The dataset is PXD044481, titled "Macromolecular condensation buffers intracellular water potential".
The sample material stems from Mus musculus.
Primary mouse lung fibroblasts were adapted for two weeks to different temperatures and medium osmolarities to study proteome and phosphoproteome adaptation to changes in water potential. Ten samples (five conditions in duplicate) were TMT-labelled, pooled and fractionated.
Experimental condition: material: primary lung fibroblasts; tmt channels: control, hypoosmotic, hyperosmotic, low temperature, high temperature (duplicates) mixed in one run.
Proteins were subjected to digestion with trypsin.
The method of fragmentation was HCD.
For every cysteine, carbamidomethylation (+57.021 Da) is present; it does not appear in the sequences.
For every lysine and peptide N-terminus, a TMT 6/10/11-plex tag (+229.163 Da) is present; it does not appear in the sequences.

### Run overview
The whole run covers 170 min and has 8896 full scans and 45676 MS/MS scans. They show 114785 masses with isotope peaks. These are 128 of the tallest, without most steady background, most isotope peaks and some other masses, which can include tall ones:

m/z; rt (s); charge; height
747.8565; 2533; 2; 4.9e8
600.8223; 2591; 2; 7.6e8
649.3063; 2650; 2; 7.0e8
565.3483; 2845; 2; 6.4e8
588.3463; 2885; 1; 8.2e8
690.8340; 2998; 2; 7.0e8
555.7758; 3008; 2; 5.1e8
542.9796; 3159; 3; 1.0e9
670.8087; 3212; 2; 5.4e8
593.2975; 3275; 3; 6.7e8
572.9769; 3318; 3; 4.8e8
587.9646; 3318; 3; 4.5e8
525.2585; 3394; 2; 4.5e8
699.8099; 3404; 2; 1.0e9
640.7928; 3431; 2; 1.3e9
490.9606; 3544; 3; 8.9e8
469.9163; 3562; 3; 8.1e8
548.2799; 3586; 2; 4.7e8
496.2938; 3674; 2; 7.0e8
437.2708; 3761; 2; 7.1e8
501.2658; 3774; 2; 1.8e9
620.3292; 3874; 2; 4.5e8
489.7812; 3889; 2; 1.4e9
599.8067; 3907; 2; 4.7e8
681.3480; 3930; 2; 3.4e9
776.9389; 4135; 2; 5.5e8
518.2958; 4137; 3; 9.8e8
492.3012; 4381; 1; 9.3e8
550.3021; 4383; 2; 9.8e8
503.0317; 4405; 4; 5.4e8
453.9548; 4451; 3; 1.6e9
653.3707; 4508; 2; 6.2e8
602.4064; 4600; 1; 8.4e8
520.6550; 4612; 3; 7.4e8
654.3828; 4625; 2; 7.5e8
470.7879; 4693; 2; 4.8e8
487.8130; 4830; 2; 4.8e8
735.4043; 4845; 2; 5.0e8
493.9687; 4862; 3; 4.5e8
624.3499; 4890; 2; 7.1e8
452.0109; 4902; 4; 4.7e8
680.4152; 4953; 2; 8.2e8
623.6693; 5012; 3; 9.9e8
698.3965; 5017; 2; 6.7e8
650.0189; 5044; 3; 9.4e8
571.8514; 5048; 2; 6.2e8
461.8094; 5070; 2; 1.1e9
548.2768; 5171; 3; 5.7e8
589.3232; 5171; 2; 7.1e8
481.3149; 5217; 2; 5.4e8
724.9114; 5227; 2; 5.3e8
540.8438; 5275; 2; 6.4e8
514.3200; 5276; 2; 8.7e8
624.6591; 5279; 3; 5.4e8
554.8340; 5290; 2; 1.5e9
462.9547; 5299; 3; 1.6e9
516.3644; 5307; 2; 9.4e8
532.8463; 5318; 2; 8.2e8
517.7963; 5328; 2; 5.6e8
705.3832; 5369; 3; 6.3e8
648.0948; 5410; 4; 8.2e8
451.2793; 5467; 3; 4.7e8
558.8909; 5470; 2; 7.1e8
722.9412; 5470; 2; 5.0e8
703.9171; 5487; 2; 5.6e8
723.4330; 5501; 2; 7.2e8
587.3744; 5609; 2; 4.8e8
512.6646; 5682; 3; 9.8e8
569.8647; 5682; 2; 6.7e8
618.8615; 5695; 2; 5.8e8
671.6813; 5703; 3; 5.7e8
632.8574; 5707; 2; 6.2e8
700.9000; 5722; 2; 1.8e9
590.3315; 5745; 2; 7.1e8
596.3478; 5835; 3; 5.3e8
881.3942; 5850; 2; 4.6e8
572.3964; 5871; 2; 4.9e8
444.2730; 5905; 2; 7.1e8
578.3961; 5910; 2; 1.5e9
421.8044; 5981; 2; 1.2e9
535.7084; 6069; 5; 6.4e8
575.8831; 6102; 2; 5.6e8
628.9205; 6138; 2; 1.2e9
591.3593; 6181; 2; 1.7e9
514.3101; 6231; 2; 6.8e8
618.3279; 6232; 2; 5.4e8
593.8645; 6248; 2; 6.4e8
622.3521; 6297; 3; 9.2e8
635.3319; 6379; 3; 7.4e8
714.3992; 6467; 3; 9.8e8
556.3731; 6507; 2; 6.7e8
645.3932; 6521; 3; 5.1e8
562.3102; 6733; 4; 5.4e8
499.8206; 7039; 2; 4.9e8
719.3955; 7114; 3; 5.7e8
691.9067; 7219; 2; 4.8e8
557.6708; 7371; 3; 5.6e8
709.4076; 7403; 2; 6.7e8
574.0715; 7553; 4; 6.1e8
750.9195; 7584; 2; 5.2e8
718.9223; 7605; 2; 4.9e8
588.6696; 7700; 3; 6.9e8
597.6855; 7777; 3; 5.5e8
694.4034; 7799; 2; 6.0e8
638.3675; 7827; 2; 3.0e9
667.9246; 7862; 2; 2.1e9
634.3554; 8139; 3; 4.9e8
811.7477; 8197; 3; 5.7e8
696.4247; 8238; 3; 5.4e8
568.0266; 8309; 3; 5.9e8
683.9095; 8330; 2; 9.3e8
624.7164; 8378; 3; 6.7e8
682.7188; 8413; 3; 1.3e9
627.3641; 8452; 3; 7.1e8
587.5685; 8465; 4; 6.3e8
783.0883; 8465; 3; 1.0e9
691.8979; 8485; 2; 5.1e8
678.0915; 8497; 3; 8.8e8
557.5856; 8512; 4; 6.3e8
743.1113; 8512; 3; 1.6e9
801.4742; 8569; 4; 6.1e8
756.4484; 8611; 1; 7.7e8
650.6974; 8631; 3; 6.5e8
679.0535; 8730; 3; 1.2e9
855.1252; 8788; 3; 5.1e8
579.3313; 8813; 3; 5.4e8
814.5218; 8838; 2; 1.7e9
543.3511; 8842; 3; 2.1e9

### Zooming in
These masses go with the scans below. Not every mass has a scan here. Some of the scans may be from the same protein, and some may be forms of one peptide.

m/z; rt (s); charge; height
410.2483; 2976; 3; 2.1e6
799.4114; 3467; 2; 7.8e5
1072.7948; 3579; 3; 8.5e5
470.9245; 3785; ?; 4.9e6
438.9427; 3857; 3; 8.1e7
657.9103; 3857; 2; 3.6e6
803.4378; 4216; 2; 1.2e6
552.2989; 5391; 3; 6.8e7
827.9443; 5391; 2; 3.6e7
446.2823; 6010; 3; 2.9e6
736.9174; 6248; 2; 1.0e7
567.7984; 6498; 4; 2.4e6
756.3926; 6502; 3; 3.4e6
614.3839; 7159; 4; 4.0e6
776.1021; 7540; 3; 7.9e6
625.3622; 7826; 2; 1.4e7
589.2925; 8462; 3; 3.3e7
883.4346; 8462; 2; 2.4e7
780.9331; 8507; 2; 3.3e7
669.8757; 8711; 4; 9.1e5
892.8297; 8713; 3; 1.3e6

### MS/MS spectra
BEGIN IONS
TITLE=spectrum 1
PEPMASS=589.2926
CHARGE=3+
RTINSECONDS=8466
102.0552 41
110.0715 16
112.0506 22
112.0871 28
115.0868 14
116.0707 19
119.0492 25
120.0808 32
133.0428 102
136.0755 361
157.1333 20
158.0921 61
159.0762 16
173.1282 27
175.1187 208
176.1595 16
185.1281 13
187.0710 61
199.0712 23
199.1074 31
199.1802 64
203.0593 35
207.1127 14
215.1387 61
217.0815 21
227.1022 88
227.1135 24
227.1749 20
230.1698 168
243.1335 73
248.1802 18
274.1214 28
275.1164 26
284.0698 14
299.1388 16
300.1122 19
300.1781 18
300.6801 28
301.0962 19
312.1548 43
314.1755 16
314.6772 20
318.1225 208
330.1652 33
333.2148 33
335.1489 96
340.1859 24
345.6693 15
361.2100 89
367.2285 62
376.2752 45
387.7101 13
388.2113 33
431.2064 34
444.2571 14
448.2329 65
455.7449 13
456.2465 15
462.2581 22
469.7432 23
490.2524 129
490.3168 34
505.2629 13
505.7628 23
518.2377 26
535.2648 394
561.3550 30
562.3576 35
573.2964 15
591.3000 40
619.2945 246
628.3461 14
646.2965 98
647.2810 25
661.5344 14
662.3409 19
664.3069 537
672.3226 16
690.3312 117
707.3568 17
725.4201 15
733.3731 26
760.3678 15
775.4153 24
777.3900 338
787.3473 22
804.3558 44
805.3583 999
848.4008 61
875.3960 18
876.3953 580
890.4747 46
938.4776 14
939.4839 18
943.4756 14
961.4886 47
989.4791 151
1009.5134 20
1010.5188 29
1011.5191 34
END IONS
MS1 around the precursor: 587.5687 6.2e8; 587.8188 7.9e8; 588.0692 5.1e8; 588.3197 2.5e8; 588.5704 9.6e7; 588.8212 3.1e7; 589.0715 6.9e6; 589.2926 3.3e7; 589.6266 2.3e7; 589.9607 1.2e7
Assigned peaks:
102.0552 → E immonium
112.0871 → R-NH3 immonium
133.0428 → C(cam) immonium
157.1333 → int. AL-CO
158.0921 → y1-NH3
159.0762 → int. AD-CO
175.1187 → y1
185.1281 → int. AL
187.0710 → int. AD
199.0712 → int. ES-H2O
199.1802 → int. LI-CO
215.1387 → int. IE-CO
217.0815 → int. ES
227.1749 → int. LI
230.1698 → tag ion
243.1335 → int. IE
274.1214 → int. LC
312.1548 → int. IES-H2O
318.1225 → y2-NH3
330.1652 → int. IES
333.2148 → a1
335.1489 → y2
361.2100 → b1
431.2064 → y3-NH3
448.2329 → y3
462.2581 → a2
490.2524 → b2
518.2377 → y4-NH3
535.2648 → y4
591.3000 → a3
619.2945 → b3
646.2965 → y5-H2O
647.2810 → y5-NH3
662.3409 → a4
664.3069 → y5
672.3226 → b4-H2O
690.3312 → b4
760.3678 → y6-NH3
777.3900 → y6
787.3473 → b5-H2O
805.3583 → b5
848.4008 → a6
876.3953 → b6
890.4747 → y7
961.4886 → a7
989.4791 → b7
Hits:
- MEEADALIESLCR - firm
From: 26S proteasome non-ATPase regulatory subunit 1 (Psmd1, Q3TXS7)

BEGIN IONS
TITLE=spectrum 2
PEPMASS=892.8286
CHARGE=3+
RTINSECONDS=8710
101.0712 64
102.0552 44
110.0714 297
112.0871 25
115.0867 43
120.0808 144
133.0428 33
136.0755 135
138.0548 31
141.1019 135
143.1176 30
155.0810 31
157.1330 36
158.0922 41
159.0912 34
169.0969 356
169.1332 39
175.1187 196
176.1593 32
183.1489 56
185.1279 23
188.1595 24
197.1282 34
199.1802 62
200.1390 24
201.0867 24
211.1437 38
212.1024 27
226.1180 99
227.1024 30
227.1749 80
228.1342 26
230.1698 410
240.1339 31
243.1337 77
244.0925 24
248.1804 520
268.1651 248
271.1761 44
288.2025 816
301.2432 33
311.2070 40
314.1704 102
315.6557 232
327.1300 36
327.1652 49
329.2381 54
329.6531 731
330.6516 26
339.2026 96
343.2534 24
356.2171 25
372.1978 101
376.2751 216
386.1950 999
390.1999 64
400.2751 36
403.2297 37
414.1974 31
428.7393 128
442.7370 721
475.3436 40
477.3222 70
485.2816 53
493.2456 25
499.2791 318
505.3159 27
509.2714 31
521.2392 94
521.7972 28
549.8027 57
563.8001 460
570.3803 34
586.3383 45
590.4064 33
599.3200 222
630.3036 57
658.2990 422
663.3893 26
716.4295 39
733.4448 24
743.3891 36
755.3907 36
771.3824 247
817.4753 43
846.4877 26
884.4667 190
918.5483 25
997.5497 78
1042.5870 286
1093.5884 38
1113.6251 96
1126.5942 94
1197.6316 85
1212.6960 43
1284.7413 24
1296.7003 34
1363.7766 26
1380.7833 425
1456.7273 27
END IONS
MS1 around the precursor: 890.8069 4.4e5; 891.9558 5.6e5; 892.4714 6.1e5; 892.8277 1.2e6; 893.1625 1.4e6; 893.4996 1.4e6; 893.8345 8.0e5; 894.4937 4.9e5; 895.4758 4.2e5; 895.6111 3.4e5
Assigned peaks:
101.0712 → Q immonium
102.0552 → E immonium
110.0714 → H immonium
112.0871 → R-NH3 immonium
133.0428 → C(cam) immonium
141.1019 → int. PA-CO
158.0922 → y1-NH3
169.0969 → int. PA
169.1332 → int. VP-CO
175.1187 → y1
197.1282 → int. VP
199.1802 → int. LL-CO
201.0867 → int. EA
226.1180 → int. PQ
227.1749 → int. LL
230.1698 → tag ion
243.1337 → int. LE
268.1651 → int. AVP
271.1761 → y2-NH3
288.2025 → y2
314.1704 → int. LEA
327.1652 → int. PQT
329.6531 → b3^2+
339.2026 → int. AVPA
356.2171 → int. LLE
386.1950 → b4^2+
390.1999 → b1
403.2297 → y3
414.1974 → int. PQTS
442.7370 → b5^2+
493.2456 → a2
499.2791 → b6^2+
521.2392 → b2
521.7972 → y9^2+
563.8001 → b7^2+
599.3200 → b8^2+
630.3036 → a3
658.2990 → b3
716.4295 → y6
743.3891 → a4
771.3824 → b4
817.4753 → y7
884.4667 → b5
997.5497 → b6
1042.5870 → y9
1113.6251 → y10
1126.5942 → b7
1197.6316 → b8
1212.6960 → y11
1296.7003 → b9
1380.7833 → y13
Hits:
- CMHLLLEAVPAVAPQTSILDLR - firm
From: Peroxidasin homolog (Pxdn, Q3UQ28)

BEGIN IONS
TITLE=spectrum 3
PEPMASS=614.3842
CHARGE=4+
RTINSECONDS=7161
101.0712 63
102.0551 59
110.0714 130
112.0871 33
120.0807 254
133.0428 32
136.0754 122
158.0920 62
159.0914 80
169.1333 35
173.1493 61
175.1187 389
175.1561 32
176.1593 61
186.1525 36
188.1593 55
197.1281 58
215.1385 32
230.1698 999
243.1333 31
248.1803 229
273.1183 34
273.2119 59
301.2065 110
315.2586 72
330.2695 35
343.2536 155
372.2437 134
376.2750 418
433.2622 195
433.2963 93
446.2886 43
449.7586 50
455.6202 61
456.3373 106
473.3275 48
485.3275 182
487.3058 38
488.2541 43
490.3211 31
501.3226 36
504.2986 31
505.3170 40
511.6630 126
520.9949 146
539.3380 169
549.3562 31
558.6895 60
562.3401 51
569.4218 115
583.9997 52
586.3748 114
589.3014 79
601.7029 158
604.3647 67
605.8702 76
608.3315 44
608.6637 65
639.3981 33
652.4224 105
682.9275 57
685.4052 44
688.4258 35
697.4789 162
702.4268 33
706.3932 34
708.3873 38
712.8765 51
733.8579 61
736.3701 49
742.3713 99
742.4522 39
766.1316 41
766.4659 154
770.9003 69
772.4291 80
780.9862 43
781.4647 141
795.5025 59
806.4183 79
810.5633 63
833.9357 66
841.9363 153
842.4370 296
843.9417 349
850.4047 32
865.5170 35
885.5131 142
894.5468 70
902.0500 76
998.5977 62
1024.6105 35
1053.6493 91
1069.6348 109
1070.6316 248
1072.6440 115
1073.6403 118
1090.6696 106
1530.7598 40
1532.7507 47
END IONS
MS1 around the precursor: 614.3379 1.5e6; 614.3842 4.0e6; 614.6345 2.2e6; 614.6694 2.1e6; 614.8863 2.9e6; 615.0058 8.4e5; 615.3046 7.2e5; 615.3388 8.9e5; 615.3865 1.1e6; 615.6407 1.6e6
Assigned peaks:
102.0551 → E immonium
136.0754 → Y immonium
230.1698 → tag ion
376.2750 → y1
433.2622 → b3^2+
455.6202 → b6^3+
504.2986 → b5^2+
520.9949 → b8^3+
539.3380 → y2
558.6895 → b9^3+
601.7029 → b10^3+
639.3981 → b11^3+
652.4224 → y3
682.9275 → b6^2+
780.9862 → b8^2+
781.4647 → y4
795.5025 → y10^2+
865.5170 → b3
894.5468 → y5
902.0500 → b10^2+
1073.6403 → y7-NH3
1090.6696 → y7
Hits:
- YKDAAKPVIELYK - firm
From: Adenylate kinase 4, mitochondrial (Ak4, Q9WUR9)

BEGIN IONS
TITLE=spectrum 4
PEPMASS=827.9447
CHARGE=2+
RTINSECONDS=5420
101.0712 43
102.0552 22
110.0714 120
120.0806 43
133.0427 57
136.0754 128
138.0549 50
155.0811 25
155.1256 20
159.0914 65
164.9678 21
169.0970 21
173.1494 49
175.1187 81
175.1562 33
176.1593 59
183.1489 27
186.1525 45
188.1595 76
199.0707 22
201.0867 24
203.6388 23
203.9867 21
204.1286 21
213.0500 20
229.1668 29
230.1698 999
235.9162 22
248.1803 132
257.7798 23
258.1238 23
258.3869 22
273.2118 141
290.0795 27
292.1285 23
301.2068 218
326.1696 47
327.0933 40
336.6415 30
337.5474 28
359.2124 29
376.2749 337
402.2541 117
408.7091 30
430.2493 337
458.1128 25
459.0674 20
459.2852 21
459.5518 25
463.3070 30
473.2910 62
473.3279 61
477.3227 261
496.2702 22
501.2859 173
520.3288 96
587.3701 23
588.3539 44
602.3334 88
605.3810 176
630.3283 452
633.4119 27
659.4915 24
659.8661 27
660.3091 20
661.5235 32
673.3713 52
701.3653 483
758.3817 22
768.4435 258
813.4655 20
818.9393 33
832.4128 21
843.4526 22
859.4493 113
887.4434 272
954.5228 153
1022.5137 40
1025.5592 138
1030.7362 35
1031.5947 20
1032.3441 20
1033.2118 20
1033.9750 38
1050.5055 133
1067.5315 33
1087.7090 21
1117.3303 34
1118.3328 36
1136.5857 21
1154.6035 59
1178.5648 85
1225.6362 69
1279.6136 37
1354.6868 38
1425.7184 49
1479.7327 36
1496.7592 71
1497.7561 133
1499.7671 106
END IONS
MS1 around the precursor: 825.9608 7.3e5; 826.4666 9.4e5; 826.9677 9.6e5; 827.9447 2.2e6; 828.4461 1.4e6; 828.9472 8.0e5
Assigned peaks:
101.0712 → Q immonium
102.0552 → E immonium
136.0754 → Y immonium
159.0914 → W immonium
201.0867 → int. EA
230.1698 → tag ion
258.1238 → int. AW
273.2118 → a1
292.1285 → int. YQ
301.2068 → b1
376.2749 → y1
402.2541 → a2
430.2493 → b2
473.2910 → a3
477.3227 → y2
501.2859 → b3
587.3701 → y3-H2O
588.3539 → y3-NH3
602.3334 → a4
605.3810 → y3
630.3283 → b4
673.3713 → a5
701.3653 → b5
768.4435 → y4
818.9393 → precursor-H2O^2+
859.4493 → a6
887.4434 → b6
954.5228 → y5
1022.5137 → a7
1025.5592 → y6
1050.5055 → b7
1136.5857 → y7-H2O
1154.6035 → y7
1178.5648 → b8
1225.6362 → y8
1279.6136 → b9
1354.6868 → y9
Hits:
- AEAEAWYQTK - firm
From: Keratin, type II cytoskeletal 7 (Krt7, Q9DCV7) (or a close relative)

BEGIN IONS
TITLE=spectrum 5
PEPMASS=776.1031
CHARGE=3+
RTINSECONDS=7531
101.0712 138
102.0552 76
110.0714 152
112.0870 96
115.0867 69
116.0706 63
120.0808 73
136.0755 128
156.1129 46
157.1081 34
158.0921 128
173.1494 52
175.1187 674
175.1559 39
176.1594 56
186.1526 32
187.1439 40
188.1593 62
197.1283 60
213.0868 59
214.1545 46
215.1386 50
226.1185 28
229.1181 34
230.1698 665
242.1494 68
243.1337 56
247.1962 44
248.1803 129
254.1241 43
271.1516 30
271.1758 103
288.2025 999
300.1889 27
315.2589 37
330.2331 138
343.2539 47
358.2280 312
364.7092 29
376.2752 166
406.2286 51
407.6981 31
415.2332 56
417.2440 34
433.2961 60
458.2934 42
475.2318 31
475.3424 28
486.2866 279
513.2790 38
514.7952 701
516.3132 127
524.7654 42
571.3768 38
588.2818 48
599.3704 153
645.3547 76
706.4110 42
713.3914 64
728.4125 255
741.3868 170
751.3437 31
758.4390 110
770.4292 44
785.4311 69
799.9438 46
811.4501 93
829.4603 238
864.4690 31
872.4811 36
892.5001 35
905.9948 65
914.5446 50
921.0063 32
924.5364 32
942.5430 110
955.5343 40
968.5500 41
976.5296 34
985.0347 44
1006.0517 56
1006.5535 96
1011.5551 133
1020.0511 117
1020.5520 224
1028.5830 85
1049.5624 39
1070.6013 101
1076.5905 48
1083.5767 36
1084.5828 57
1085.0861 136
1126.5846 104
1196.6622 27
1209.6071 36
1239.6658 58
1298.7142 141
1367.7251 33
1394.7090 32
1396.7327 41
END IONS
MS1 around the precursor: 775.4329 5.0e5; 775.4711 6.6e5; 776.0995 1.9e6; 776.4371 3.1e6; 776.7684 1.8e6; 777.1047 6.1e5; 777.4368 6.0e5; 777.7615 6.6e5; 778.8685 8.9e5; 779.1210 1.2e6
Assigned peaks:
101.0712 → Q immonium
102.0552 → E immonium
112.0870 → R-NH3 immonium
157.1081 → y1-H2O
158.0921 → y1-NH3
175.1187 → y1
187.1439 → int. TL-CO
197.1283 → int. TL-H2O
214.1545 → int. QL-CO
215.1386 → int. TL
229.1181 → int. LD
230.1698 → tag ion
242.1494 → int. QL
243.1337 → int. LE
271.1516 → int. GGR
271.1758 → y2-NH3
288.2025 → y2
330.2331 → a1
358.2280 → b1
417.2440 → y3
458.2934 → a2
486.2866 → b2
514.7952 → y9^2+
516.3132 → y4
571.3768 → a3
599.3704 → b3
645.3547 → y5
728.4125 → b4
758.4390 → y6
770.4292 → precursor-NH3^3+
799.9438 → y14^2+
811.4501 → b5-H2O
829.4603 → b5
864.4690 → y15^2+
905.9948 → b14^2+
914.5446 → y7
921.0063 → y16^2+
924.5364 → b6-H2O
942.5430 → b6
955.5343 → b15^2+
976.5296 → y17-NH3^2+
985.0347 → y17^2+
1011.5551 → y9-NH3
1020.0511 → b16^2+
1020.5520 → b16^2+ 13C
1028.5830 → y9
1070.6013 → b7
1076.5905 → b17^2+
1126.5846 → y10-NH3
1239.6658 → y11-NH3
1298.7142 → b9
1367.7251 → y12-NH3
Hits:
- QQLETLQLDGGRLEVELR - firm
From: Keratin, type II cytoskeletal 7 (Krt7, Q9DCV7) (or a close relative)

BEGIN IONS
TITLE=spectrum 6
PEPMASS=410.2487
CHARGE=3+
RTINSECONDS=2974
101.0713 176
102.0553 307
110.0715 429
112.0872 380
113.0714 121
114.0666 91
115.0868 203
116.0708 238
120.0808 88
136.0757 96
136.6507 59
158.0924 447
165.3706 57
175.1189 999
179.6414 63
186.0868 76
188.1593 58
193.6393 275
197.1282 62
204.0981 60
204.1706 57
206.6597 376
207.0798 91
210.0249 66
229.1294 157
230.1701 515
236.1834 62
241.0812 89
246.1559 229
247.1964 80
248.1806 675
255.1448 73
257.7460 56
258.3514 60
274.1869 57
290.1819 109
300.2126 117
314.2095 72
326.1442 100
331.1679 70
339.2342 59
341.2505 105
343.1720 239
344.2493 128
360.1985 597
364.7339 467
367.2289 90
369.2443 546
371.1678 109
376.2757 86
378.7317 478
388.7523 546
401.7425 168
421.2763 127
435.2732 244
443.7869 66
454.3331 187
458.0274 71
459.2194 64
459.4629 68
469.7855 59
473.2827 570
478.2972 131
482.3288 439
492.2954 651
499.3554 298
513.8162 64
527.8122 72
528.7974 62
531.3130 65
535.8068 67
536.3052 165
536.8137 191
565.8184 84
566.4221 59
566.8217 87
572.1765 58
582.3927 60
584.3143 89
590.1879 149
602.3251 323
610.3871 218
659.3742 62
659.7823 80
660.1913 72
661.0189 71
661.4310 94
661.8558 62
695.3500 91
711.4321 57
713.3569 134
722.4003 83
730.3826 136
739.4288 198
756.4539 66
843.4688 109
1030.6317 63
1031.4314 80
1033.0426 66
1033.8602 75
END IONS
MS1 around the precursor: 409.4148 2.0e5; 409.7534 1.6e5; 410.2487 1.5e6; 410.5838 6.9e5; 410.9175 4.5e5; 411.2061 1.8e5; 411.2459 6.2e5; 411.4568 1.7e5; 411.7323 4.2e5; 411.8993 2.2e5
Assigned peaks:
101.0713 → Q immonium
102.0553 → E immonium
112.0872 → R-NH3 immonium
158.0924 → y1-NH3
175.1189 → y1
186.0868 → int. NA
193.6393 → b1^2+
229.1294 → y2-NH3
230.1701 → tag ion
246.1559 → y2
314.2095 → b3^2+
343.1720 → y3-NH3
360.1985 → y3
378.7317 → b4^2+
435.2732 → b5^2+
473.2827 → y4
482.3288 → b2-NH3
492.2954 → b6^2+
499.3554 → b2
527.8122 → b7^2+
584.3143 → y5-H2O
602.3251 → y5
610.3871 → b3-NH3
713.3569 → y6-NH3
730.3826 → y6
739.4288 → b4-NH3
756.4539 → b4
843.4688 → y7
Hits:
- RLQELNAR - firm
From: Actin-related protein 5 (Actr5, Q80US4)

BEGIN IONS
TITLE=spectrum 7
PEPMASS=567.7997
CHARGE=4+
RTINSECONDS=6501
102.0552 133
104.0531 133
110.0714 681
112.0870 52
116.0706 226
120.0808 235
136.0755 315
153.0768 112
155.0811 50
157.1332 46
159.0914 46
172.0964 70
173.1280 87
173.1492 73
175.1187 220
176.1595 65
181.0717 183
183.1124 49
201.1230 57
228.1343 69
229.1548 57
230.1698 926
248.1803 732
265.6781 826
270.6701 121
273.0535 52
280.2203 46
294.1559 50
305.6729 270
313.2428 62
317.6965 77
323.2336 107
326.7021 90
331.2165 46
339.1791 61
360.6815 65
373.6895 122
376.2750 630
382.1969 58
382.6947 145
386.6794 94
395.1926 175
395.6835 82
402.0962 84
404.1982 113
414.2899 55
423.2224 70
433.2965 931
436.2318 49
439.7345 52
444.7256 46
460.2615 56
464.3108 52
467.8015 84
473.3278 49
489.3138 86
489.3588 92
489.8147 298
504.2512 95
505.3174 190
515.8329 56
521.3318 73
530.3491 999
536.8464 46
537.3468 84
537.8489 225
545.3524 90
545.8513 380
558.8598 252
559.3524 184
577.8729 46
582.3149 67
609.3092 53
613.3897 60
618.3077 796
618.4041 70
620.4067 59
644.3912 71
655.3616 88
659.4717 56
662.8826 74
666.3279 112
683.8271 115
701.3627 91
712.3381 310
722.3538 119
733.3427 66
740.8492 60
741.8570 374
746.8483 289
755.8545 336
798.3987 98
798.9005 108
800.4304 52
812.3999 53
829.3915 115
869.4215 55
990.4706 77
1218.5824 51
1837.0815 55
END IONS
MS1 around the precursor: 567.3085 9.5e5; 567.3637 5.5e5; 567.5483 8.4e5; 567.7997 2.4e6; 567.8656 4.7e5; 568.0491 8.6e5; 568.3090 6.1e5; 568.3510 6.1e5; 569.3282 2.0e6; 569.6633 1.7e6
Assigned peaks:
102.0552 → E immonium
104.0531 → M immonium
112.0870 → R-NH3 immonium
120.0808 → F immonium
230.1698 → tag ion
265.6781 → y3^2+
331.2165 → b1
376.2750 → y1
433.2965 → y2
439.7345 → b5^2+
460.2615 → b2
504.2512 → b6^2+
530.3491 → y3
618.3077 → b8^2+
644.3912 → y4
683.8271 → b9^2+
712.3381 → b10^2+
722.3538 → b4
746.8483 → b11-H2O^2+
755.8545 → b11^2+
812.3999 → b12^2+
869.4215 → b13^2+
990.4706 → b6-NH3
1218.5824 → b8-NH3
Hits:
- TEFDREIDMGSLNPGK with an M+1 precursor - firm
From: Hexokinase-2 (Hk2, O08528)

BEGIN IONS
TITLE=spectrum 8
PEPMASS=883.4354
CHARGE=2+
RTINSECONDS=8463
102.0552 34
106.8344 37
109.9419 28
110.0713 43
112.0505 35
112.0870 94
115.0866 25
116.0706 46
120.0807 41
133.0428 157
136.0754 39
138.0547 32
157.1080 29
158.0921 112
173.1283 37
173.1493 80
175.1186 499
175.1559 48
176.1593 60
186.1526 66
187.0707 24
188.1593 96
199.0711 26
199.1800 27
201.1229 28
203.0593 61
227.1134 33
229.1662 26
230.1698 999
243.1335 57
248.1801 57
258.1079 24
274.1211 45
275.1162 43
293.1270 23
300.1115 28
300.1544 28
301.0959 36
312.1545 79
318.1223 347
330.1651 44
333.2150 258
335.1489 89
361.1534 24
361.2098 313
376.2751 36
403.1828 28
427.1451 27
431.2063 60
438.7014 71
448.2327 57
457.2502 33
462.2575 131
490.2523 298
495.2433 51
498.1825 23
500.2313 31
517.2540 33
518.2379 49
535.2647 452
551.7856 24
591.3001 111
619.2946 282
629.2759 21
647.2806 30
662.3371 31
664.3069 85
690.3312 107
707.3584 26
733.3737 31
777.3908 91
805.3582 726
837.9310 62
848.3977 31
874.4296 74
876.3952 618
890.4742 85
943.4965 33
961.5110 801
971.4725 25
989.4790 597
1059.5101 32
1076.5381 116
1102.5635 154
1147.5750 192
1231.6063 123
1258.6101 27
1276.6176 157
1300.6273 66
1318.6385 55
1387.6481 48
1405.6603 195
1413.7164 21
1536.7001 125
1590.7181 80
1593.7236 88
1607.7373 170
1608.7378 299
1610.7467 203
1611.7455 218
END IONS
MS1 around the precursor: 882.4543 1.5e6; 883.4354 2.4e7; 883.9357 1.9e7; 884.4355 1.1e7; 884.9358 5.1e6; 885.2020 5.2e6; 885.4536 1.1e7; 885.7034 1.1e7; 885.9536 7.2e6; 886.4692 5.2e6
The same neutral mass as scan 1, in a different charge state and at about the same time. The peaks in common include that scan's b7, y1, y2, y3, y4, y5, y6 and y7.
Assigned peaks:
102.0552 → E immonium
112.0870 → R-NH3 immonium
133.0428 → C(cam) immonium
157.1080 → y1-H2O
158.0921 → y1-NH3
173.1283 → int. SL-CO
175.1186 → y1
187.0707 → int. AD
201.1229 → int. SL
230.1698 → tag ion
243.1335 → int. IE
258.1079 → int. ADA
274.1211 → int. LC
300.1544 → int. DAL
312.1545 → int. IES-H2O
318.1223 → y2-NH3
330.1651 → int. IES
333.2150 → a1
335.1489 → y2
361.1534 → int. SLC
361.2098 → b1
431.2063 → y3-NH3
448.2327 → y3
462.2575 → a2
490.2523 → b2
517.2540 → y4-H2O
518.2379 → y4-NH3
535.2647 → y4
591.3001 → a3
619.2946 → b3
647.2806 → y5-NH3
662.3371 → a4
664.3069 → y5
690.3312 → b4
777.3908 → y6
805.3582 → b5
848.3977 → a6
874.4296 → precursor-H2O^2+
876.3952 → b6
890.4742 → y7
943.4965 → y8-H2O
961.5110 → y8
971.4725 → b7-H2O
989.4790 → b7
1059.5101 → y9-NH3
1076.5381 → y9
1102.5635 → b8
1147.5750 → y10
1231.6063 → b9
1258.6101 → y11-H2O
1276.6176 → y11
1300.6273 → b10-H2O
1318.6385 → b10
1387.6481 → y12-H2O
1405.6603 → y12
1413.7164 → b11-H2O
Hits:
- MEEADALIESLCR - firm
From: 26S proteasome non-ATPase regulatory subunit 1 (Psmd1, Q3TXS7)

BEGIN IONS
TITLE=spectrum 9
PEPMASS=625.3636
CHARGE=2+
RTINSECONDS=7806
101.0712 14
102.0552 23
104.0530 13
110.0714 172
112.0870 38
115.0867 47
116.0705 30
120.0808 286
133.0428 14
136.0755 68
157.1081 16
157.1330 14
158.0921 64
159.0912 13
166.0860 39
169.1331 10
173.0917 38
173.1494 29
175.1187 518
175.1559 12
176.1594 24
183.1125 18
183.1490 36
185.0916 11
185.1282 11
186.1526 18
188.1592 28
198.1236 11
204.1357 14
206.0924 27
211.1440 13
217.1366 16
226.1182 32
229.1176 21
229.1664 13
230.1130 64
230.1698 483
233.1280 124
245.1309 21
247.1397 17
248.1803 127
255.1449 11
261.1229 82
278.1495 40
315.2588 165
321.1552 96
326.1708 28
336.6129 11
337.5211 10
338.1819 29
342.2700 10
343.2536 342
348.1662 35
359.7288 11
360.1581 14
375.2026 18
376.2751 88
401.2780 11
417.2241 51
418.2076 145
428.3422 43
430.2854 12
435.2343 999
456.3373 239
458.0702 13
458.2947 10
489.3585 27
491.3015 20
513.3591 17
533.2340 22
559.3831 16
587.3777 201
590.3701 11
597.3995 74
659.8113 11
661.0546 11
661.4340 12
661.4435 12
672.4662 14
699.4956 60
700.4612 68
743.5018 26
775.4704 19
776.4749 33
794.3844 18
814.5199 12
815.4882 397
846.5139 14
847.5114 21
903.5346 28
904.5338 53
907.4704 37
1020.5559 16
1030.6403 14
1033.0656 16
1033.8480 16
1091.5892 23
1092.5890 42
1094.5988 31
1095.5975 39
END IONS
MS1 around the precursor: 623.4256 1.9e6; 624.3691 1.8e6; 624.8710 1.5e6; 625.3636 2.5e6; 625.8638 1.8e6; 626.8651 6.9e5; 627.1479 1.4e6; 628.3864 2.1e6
Assigned peaks:
104.0530 → M immonium
112.0870 → R-NH3 immonium
136.0755 → Y immonium
157.1081 → y1-H2O
158.0921 → y1-NH3
175.1187 → y1
217.1366 → int. IM-CO
229.1176 → int. LD
230.1698 → tag ion
233.1280 → int. PY-CO
245.1309 → int. IM
261.1229 → int. PY
315.2588 → a1
321.1552 → y2-NH3
326.1708 → int. LDP
338.1819 → y2
343.2536 → b1
360.1581 → int. MLD
417.2241 → y3-H2O
418.2076 → y3-NH3
428.3422 → a2
435.2343 → y3
456.3373 → b2
533.2340 → y4-NH3
559.3831 → a3
587.3777 → b3
672.4662 → a4
700.4612 → b4
794.3844 → y6
815.4882 → b5
907.4704 → y7
Hits:
- LIMLDPYR - firm
From: tRNA (guanine(37)-N(1))-methyltransferase (Trmt5, Q9D0C4)

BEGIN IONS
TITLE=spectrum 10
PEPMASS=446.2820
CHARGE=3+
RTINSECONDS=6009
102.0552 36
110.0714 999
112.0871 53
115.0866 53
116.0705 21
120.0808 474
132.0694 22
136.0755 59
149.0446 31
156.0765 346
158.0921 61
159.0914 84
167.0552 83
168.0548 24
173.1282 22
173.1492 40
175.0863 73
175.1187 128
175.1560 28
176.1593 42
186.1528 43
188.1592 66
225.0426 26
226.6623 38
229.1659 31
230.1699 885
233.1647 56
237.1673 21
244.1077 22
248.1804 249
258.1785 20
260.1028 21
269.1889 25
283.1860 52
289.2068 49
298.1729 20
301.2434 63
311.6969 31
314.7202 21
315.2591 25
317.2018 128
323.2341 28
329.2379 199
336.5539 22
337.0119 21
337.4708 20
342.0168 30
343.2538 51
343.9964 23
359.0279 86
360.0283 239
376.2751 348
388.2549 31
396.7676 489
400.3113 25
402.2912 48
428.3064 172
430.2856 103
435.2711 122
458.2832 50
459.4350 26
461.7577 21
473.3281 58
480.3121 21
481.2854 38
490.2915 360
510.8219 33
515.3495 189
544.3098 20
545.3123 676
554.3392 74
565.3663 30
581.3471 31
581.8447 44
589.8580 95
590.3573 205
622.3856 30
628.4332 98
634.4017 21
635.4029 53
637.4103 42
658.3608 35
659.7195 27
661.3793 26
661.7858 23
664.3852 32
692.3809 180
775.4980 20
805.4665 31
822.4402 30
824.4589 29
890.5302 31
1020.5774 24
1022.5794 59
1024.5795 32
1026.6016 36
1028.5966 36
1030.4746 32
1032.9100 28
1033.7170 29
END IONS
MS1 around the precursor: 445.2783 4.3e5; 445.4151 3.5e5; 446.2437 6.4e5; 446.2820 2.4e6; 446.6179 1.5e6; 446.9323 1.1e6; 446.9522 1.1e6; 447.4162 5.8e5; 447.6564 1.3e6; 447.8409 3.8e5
Assigned peaks:
112.0871 → R-NH3 immonium
120.0808 → F immonium
230.1699 → tag ion
258.1785 → y2-NH3^2+
289.2068 → a1
314.7202 → y3-NH3^2+
317.2018 → b1
323.2341 → y3^2+
376.2751 → y1
388.2549 → y4-NH3^2+
396.7676 → y4^2+
402.2912 → a2
430.2856 → b2
481.2854 → b6^2+
510.8219 → y6^2+
515.3495 → y2-NH3
545.3123 → b3
628.4332 → y3-NH3
664.3852 → a4
692.3809 → b4
775.4980 → y4-NH3
805.4665 → b5
890.5302 → y5-NH3
Hits:
- SIDFLRK - firm
From: Circadian locomoter output cycles protein kaput (Clock, O08785)

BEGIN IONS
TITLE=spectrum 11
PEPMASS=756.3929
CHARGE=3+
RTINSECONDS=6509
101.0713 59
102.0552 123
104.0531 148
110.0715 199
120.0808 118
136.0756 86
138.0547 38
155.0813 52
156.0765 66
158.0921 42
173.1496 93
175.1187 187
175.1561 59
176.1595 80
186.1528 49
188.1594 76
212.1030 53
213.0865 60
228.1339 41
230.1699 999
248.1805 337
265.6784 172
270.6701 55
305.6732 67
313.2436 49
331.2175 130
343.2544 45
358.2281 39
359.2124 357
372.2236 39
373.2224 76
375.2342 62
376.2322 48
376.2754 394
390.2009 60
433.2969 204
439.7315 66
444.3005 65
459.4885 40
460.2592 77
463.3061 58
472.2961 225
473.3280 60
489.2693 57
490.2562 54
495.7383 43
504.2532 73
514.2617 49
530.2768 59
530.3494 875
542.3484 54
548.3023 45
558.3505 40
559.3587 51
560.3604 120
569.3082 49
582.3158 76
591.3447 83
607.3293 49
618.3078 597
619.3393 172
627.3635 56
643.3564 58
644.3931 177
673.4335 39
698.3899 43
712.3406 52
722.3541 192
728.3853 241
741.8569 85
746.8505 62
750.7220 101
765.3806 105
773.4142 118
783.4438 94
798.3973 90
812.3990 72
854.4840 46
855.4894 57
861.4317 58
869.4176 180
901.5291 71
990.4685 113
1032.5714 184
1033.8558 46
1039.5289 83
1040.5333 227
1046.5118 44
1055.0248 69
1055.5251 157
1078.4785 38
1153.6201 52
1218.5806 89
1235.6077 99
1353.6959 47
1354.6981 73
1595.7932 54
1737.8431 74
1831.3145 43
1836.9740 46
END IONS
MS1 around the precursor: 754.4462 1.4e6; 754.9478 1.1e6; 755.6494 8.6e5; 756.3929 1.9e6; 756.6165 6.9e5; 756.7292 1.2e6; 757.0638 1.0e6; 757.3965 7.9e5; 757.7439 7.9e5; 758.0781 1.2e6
Assigned peaks:
102.0552 → E immonium
104.0531 → M immonium
120.0808 → F immonium
155.0813 → int. PG
212.1030 → int. NP
228.1339 → int. LN
230.1699 → tag ion
265.6784 → y3^2+
331.2175 → b1
376.2754 → y1
433.2969 → y2
439.7315 → b5^2+
460.2592 → b2
495.7383 → b6-NH3^2+
504.2532 → b6^2+
514.2617 → int. DREI
530.3494 → y3
607.3293 → b3
618.3078 → b8^2+
627.3635 → y4-NH3
644.3931 → y4
712.3406 → b10^2+
722.3541 → b4
746.8505 → b11-H2O^2+
750.7220 → precursor-NH3^3+
773.4142 → y12^2+
812.3990 → b12^2+
861.4317 → b5-NH3
869.4176 → b13^2+
901.5291 → y7
990.4685 → b6-NH3
1032.5714 → y8
1218.5806 → b8-NH3
1235.6077 → b8
1737.8431 → b13
Hits:
- TEFDREIDMGSLNPGK - firm
From: Hexokinase-2 (Hk2, O08528)
Probably co-isolated: EIPVDAPWQAR, charge 2, m/z 755.91; its peaks: y1 175.1187, b2 472.2961, y6 728.3853, b5 783.4438, b6 854.4840, y9 1039.5289

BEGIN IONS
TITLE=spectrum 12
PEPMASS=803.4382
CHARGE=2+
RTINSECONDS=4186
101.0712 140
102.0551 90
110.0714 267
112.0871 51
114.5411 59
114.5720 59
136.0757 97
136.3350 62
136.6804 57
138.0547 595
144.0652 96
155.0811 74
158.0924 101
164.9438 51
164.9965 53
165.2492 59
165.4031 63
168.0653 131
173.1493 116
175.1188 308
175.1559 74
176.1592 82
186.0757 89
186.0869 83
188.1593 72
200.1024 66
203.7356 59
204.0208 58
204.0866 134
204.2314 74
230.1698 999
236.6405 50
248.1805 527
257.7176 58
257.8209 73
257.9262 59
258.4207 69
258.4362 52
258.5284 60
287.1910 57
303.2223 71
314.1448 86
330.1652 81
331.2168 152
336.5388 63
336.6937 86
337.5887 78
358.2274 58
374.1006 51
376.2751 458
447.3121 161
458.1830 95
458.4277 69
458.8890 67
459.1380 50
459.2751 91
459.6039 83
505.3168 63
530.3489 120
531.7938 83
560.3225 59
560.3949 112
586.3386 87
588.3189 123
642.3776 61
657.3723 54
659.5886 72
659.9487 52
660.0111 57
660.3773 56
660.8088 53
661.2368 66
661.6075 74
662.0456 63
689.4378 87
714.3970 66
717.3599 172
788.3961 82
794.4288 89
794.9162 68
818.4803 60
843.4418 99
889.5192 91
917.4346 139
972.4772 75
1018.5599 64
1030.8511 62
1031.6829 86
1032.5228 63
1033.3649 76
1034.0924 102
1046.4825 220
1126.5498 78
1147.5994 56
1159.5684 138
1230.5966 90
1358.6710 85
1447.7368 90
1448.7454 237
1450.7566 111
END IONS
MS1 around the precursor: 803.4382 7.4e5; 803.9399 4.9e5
Assigned peaks:
101.0712 → Q immonium
102.0551 → E immonium
230.1698 → tag ion
303.2223 → a1
331.2168 → b1
376.2751 → y1
447.3121 → y2
459.2751 → b2
560.3225 → a3
560.3949 → y3
588.3189 → b3
689.4378 → y4
717.3599 → b4
788.3961 → b5
794.4288 → precursor-H2O^2+
818.4803 → y5
889.5192 → y6
917.4346 → b6
1018.5599 → y7
1046.4825 → b7
1147.5994 → y8
1159.5684 → b8
1230.5966 → b9
Hits:
- TQEEAEELAK - firm
From: Glucose-fructose oxidoreductase domain-containing protein 1 (Gfod1, Q3UHD2)

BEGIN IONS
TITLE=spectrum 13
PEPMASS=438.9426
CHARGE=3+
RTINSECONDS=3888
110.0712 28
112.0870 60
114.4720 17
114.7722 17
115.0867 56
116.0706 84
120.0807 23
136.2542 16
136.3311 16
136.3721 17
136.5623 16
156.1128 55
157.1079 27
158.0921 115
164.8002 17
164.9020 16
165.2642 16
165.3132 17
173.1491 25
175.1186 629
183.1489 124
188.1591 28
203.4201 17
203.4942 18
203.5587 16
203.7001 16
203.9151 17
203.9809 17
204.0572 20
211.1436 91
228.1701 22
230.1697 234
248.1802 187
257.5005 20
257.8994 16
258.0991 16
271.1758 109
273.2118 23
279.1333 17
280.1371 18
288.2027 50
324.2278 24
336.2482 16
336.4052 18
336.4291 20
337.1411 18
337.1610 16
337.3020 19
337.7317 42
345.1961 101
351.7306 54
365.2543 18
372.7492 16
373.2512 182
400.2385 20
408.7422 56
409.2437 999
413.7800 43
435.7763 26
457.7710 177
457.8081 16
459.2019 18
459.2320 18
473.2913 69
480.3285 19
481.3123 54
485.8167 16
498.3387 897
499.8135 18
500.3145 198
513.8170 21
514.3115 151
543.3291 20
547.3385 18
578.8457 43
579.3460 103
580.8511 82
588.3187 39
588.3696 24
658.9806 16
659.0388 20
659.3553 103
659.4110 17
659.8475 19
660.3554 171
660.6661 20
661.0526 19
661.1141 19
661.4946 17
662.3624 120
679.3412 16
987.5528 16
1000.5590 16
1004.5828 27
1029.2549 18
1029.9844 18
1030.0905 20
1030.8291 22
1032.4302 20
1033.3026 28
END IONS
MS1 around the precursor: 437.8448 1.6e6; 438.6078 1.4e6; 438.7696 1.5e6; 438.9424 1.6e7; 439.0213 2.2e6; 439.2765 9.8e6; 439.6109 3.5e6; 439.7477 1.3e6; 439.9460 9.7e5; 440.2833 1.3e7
Assigned peaks:
112.0870 → R-NH3 immonium
157.1079 → y1-H2O
158.0921 → y1-NH3
175.1186 → y1
183.1489 → int. PI-CO
211.1436 → int. PI
230.1697 → tag ion
271.1758 → y2-NH3
288.2027 → y2
324.2278 → int. PIL
345.1961 → b1
351.7306 → b2^2+
400.2385 → b3-H2O^2+
409.2437 → b3^2+
457.7710 → b4^2+
473.2913 → int. KD
480.3285 → y4-H2O
481.3123 → y4-NH3
485.8167 → y6^2+
498.3387 → y4
514.3115 → b5^2+
Hits:
- DKDPILR - firm
From: 26S proteasome non-ATPase regulatory subunit 1 (Psmd1, Q3TXS7)

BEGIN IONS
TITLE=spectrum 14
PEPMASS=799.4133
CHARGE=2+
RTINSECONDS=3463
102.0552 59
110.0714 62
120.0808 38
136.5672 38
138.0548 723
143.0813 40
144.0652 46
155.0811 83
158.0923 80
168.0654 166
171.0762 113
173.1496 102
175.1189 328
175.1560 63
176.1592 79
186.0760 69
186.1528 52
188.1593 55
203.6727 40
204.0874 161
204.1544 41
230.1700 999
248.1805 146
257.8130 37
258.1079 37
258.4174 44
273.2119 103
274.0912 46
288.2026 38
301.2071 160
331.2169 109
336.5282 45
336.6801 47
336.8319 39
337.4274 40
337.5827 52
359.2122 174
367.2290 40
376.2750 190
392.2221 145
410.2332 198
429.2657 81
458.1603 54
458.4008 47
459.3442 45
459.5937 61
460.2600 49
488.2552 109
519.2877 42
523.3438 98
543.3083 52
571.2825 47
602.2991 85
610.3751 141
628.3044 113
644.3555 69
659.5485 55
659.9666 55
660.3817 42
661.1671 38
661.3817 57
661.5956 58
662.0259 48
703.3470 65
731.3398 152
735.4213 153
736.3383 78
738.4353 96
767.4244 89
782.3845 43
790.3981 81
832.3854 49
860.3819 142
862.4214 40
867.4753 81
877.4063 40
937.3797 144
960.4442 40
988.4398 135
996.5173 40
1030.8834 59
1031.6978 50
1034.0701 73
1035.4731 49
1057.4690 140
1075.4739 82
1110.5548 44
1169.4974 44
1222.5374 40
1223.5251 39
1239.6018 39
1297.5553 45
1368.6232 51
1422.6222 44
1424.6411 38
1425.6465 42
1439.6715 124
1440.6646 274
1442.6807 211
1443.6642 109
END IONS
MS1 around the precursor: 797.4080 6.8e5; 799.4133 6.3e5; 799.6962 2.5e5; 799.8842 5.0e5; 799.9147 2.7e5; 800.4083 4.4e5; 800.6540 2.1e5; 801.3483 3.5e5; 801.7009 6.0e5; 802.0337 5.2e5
Assigned peaks:
102.0552 → E immonium
120.0808 → F immonium
230.1700 → tag ion
331.2169 → a1
359.2122 → b1
376.2750 → y1
460.2600 → a2
488.2552 → b2
523.3438 → y2
602.2991 → b3
610.3751 → y3
703.3470 → a4
731.3398 → b4
738.4353 → y4
790.3981 → precursor-H2O^2+
832.3854 → a5
860.3819 → b5
867.4753 → y5
960.4442 → a6
988.4398 → b6
996.5173 → y6
1057.4690 → b7-H2O
1075.4739 → b7
1110.5548 → y7
1222.5374 → b8
1239.6018 → y8
Hits:
- EENEEQSFK - good
From: Kinesin family member 13B (Kif13b, A0A286YCV9)

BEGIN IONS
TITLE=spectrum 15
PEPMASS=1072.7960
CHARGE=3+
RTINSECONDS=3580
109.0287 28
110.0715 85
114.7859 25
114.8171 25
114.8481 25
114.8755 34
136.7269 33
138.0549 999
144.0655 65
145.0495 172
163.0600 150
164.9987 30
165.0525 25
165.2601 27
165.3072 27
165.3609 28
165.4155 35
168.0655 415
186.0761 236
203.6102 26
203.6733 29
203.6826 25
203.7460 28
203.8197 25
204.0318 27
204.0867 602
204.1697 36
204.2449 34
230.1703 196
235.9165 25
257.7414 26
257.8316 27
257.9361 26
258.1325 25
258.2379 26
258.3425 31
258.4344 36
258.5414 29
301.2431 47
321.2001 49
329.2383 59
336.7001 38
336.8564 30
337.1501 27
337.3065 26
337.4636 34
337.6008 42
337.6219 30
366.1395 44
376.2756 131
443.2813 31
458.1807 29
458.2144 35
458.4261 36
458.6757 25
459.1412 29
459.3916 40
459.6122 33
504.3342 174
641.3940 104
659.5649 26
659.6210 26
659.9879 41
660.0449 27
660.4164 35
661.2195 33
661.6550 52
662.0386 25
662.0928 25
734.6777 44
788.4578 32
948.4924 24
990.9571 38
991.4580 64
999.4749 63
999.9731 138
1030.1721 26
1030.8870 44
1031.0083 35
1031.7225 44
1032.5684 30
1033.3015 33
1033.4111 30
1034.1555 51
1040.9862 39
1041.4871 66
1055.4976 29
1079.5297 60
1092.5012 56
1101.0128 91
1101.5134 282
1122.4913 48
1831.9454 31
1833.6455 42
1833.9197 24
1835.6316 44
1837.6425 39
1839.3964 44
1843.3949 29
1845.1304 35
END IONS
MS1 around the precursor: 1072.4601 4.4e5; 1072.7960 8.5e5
Assigned peaks: none
Hits: unknown

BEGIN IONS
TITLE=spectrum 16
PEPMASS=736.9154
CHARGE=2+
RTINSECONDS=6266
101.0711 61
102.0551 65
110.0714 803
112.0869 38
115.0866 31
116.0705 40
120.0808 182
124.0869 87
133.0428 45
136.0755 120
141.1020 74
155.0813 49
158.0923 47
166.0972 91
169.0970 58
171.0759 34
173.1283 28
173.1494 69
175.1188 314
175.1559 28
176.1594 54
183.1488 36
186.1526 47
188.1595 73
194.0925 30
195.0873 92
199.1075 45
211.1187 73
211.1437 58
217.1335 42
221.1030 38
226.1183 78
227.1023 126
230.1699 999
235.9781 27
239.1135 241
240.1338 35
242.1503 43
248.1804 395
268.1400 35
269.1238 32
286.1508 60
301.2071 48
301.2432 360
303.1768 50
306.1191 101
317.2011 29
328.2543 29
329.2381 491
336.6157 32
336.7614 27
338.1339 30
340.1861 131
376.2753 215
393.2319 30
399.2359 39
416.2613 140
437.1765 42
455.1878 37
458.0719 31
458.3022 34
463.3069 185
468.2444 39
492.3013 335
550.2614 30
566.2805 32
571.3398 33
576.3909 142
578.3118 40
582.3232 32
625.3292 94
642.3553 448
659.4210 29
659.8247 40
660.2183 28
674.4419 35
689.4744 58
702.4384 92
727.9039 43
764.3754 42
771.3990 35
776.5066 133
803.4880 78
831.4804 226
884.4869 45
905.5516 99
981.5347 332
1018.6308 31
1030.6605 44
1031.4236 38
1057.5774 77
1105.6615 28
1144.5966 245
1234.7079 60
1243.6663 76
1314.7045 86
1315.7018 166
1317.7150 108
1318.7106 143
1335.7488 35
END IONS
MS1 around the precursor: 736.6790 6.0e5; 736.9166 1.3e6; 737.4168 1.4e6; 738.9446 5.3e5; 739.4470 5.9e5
Assigned peaks:
101.0711 → Q immonium
102.0551 → E immonium
112.0869 → R-NH3 immonium
136.0755 → Y immonium
158.0923 → y1-NH3
175.1188 → y1
230.1699 → tag ion
286.1508 → y2-NH3
301.2432 → a1
303.1768 → y2
329.2381 → b1
340.1861 → int. PLE
399.2359 → y3-NH3
416.2613 → y3
468.2444 → int. PELQ
492.3013 → b2
566.2805 → int. PLEPE
571.3398 → b3-H2O
625.3292 → y5-NH3
642.3553 → y5
674.4419 → a4
702.4384 → b4
771.3990 → y6
803.4880 → a5
831.4804 → b5
884.4869 → y7
981.5347 → y8
1057.5774 → b7
1144.5966 → y9
Hits:
- VYPLEPELQR - firm
From: Acyl-CoA dehydrogenase family member 10 (Acad10, Q8K370)

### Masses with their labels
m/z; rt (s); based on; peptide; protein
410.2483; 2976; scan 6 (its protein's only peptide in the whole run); RLQELNAR; Actr5 (rests on one peptide)
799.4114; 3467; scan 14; EENEEQSFK; Kif13b
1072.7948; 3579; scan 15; no label; -
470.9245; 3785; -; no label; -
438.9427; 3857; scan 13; DKDPILR; Psmd1
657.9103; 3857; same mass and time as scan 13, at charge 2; DKDPILR; Psmd1
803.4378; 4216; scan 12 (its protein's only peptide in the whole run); TQEEAEELAK; Gfod1 (rests on one peptide)
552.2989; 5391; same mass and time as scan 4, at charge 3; AEAEAWYQTK; Krt7 (or a close relative)
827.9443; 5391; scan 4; AEAEAWYQTK; Krt7 (or a close relative)
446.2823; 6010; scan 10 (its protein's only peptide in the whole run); SIDFLRK; Clock (rests on one peptide)
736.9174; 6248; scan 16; VYPLEPELQR; Acad10
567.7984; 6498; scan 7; TEFDREIDMGSLNPGK with an M+1 precursor; Hk2
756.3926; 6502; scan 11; TEFDREIDMGSLNPGK; Hk2
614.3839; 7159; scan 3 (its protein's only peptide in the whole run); YKDAAKPVIELYK; Ak4 (rests on one peptide)
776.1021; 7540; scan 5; QQLETLQLDGGRLEVELR; Krt7 (or a close relative)
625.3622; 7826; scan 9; LIMLDPYR; Trmt5
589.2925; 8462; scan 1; MEEADALIESLCR; Psmd1
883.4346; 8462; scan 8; MEEADALIESLCR; Psmd1
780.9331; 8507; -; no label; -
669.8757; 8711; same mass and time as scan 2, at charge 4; CMHLLLEAVPAVAPQTSILDLR; Pxdn
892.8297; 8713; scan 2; CMHLLLEAVPAVAPQTSILDLR; Pxdn

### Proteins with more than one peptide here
- Scans 1, 8 and 13: 2 peptides of 26S proteasome non-ATPase regulatory subunit 1 (Psmd1, Q3TXS7). These scans cover residues 560-579 of its 953 residues.
- Scans 4 and 5: 2 peptides of Keratin, type II cytoskeletal 7 (Krt7, Q9DCV7). These scans cover residues 144-161 and 271-280 of its 457 residues.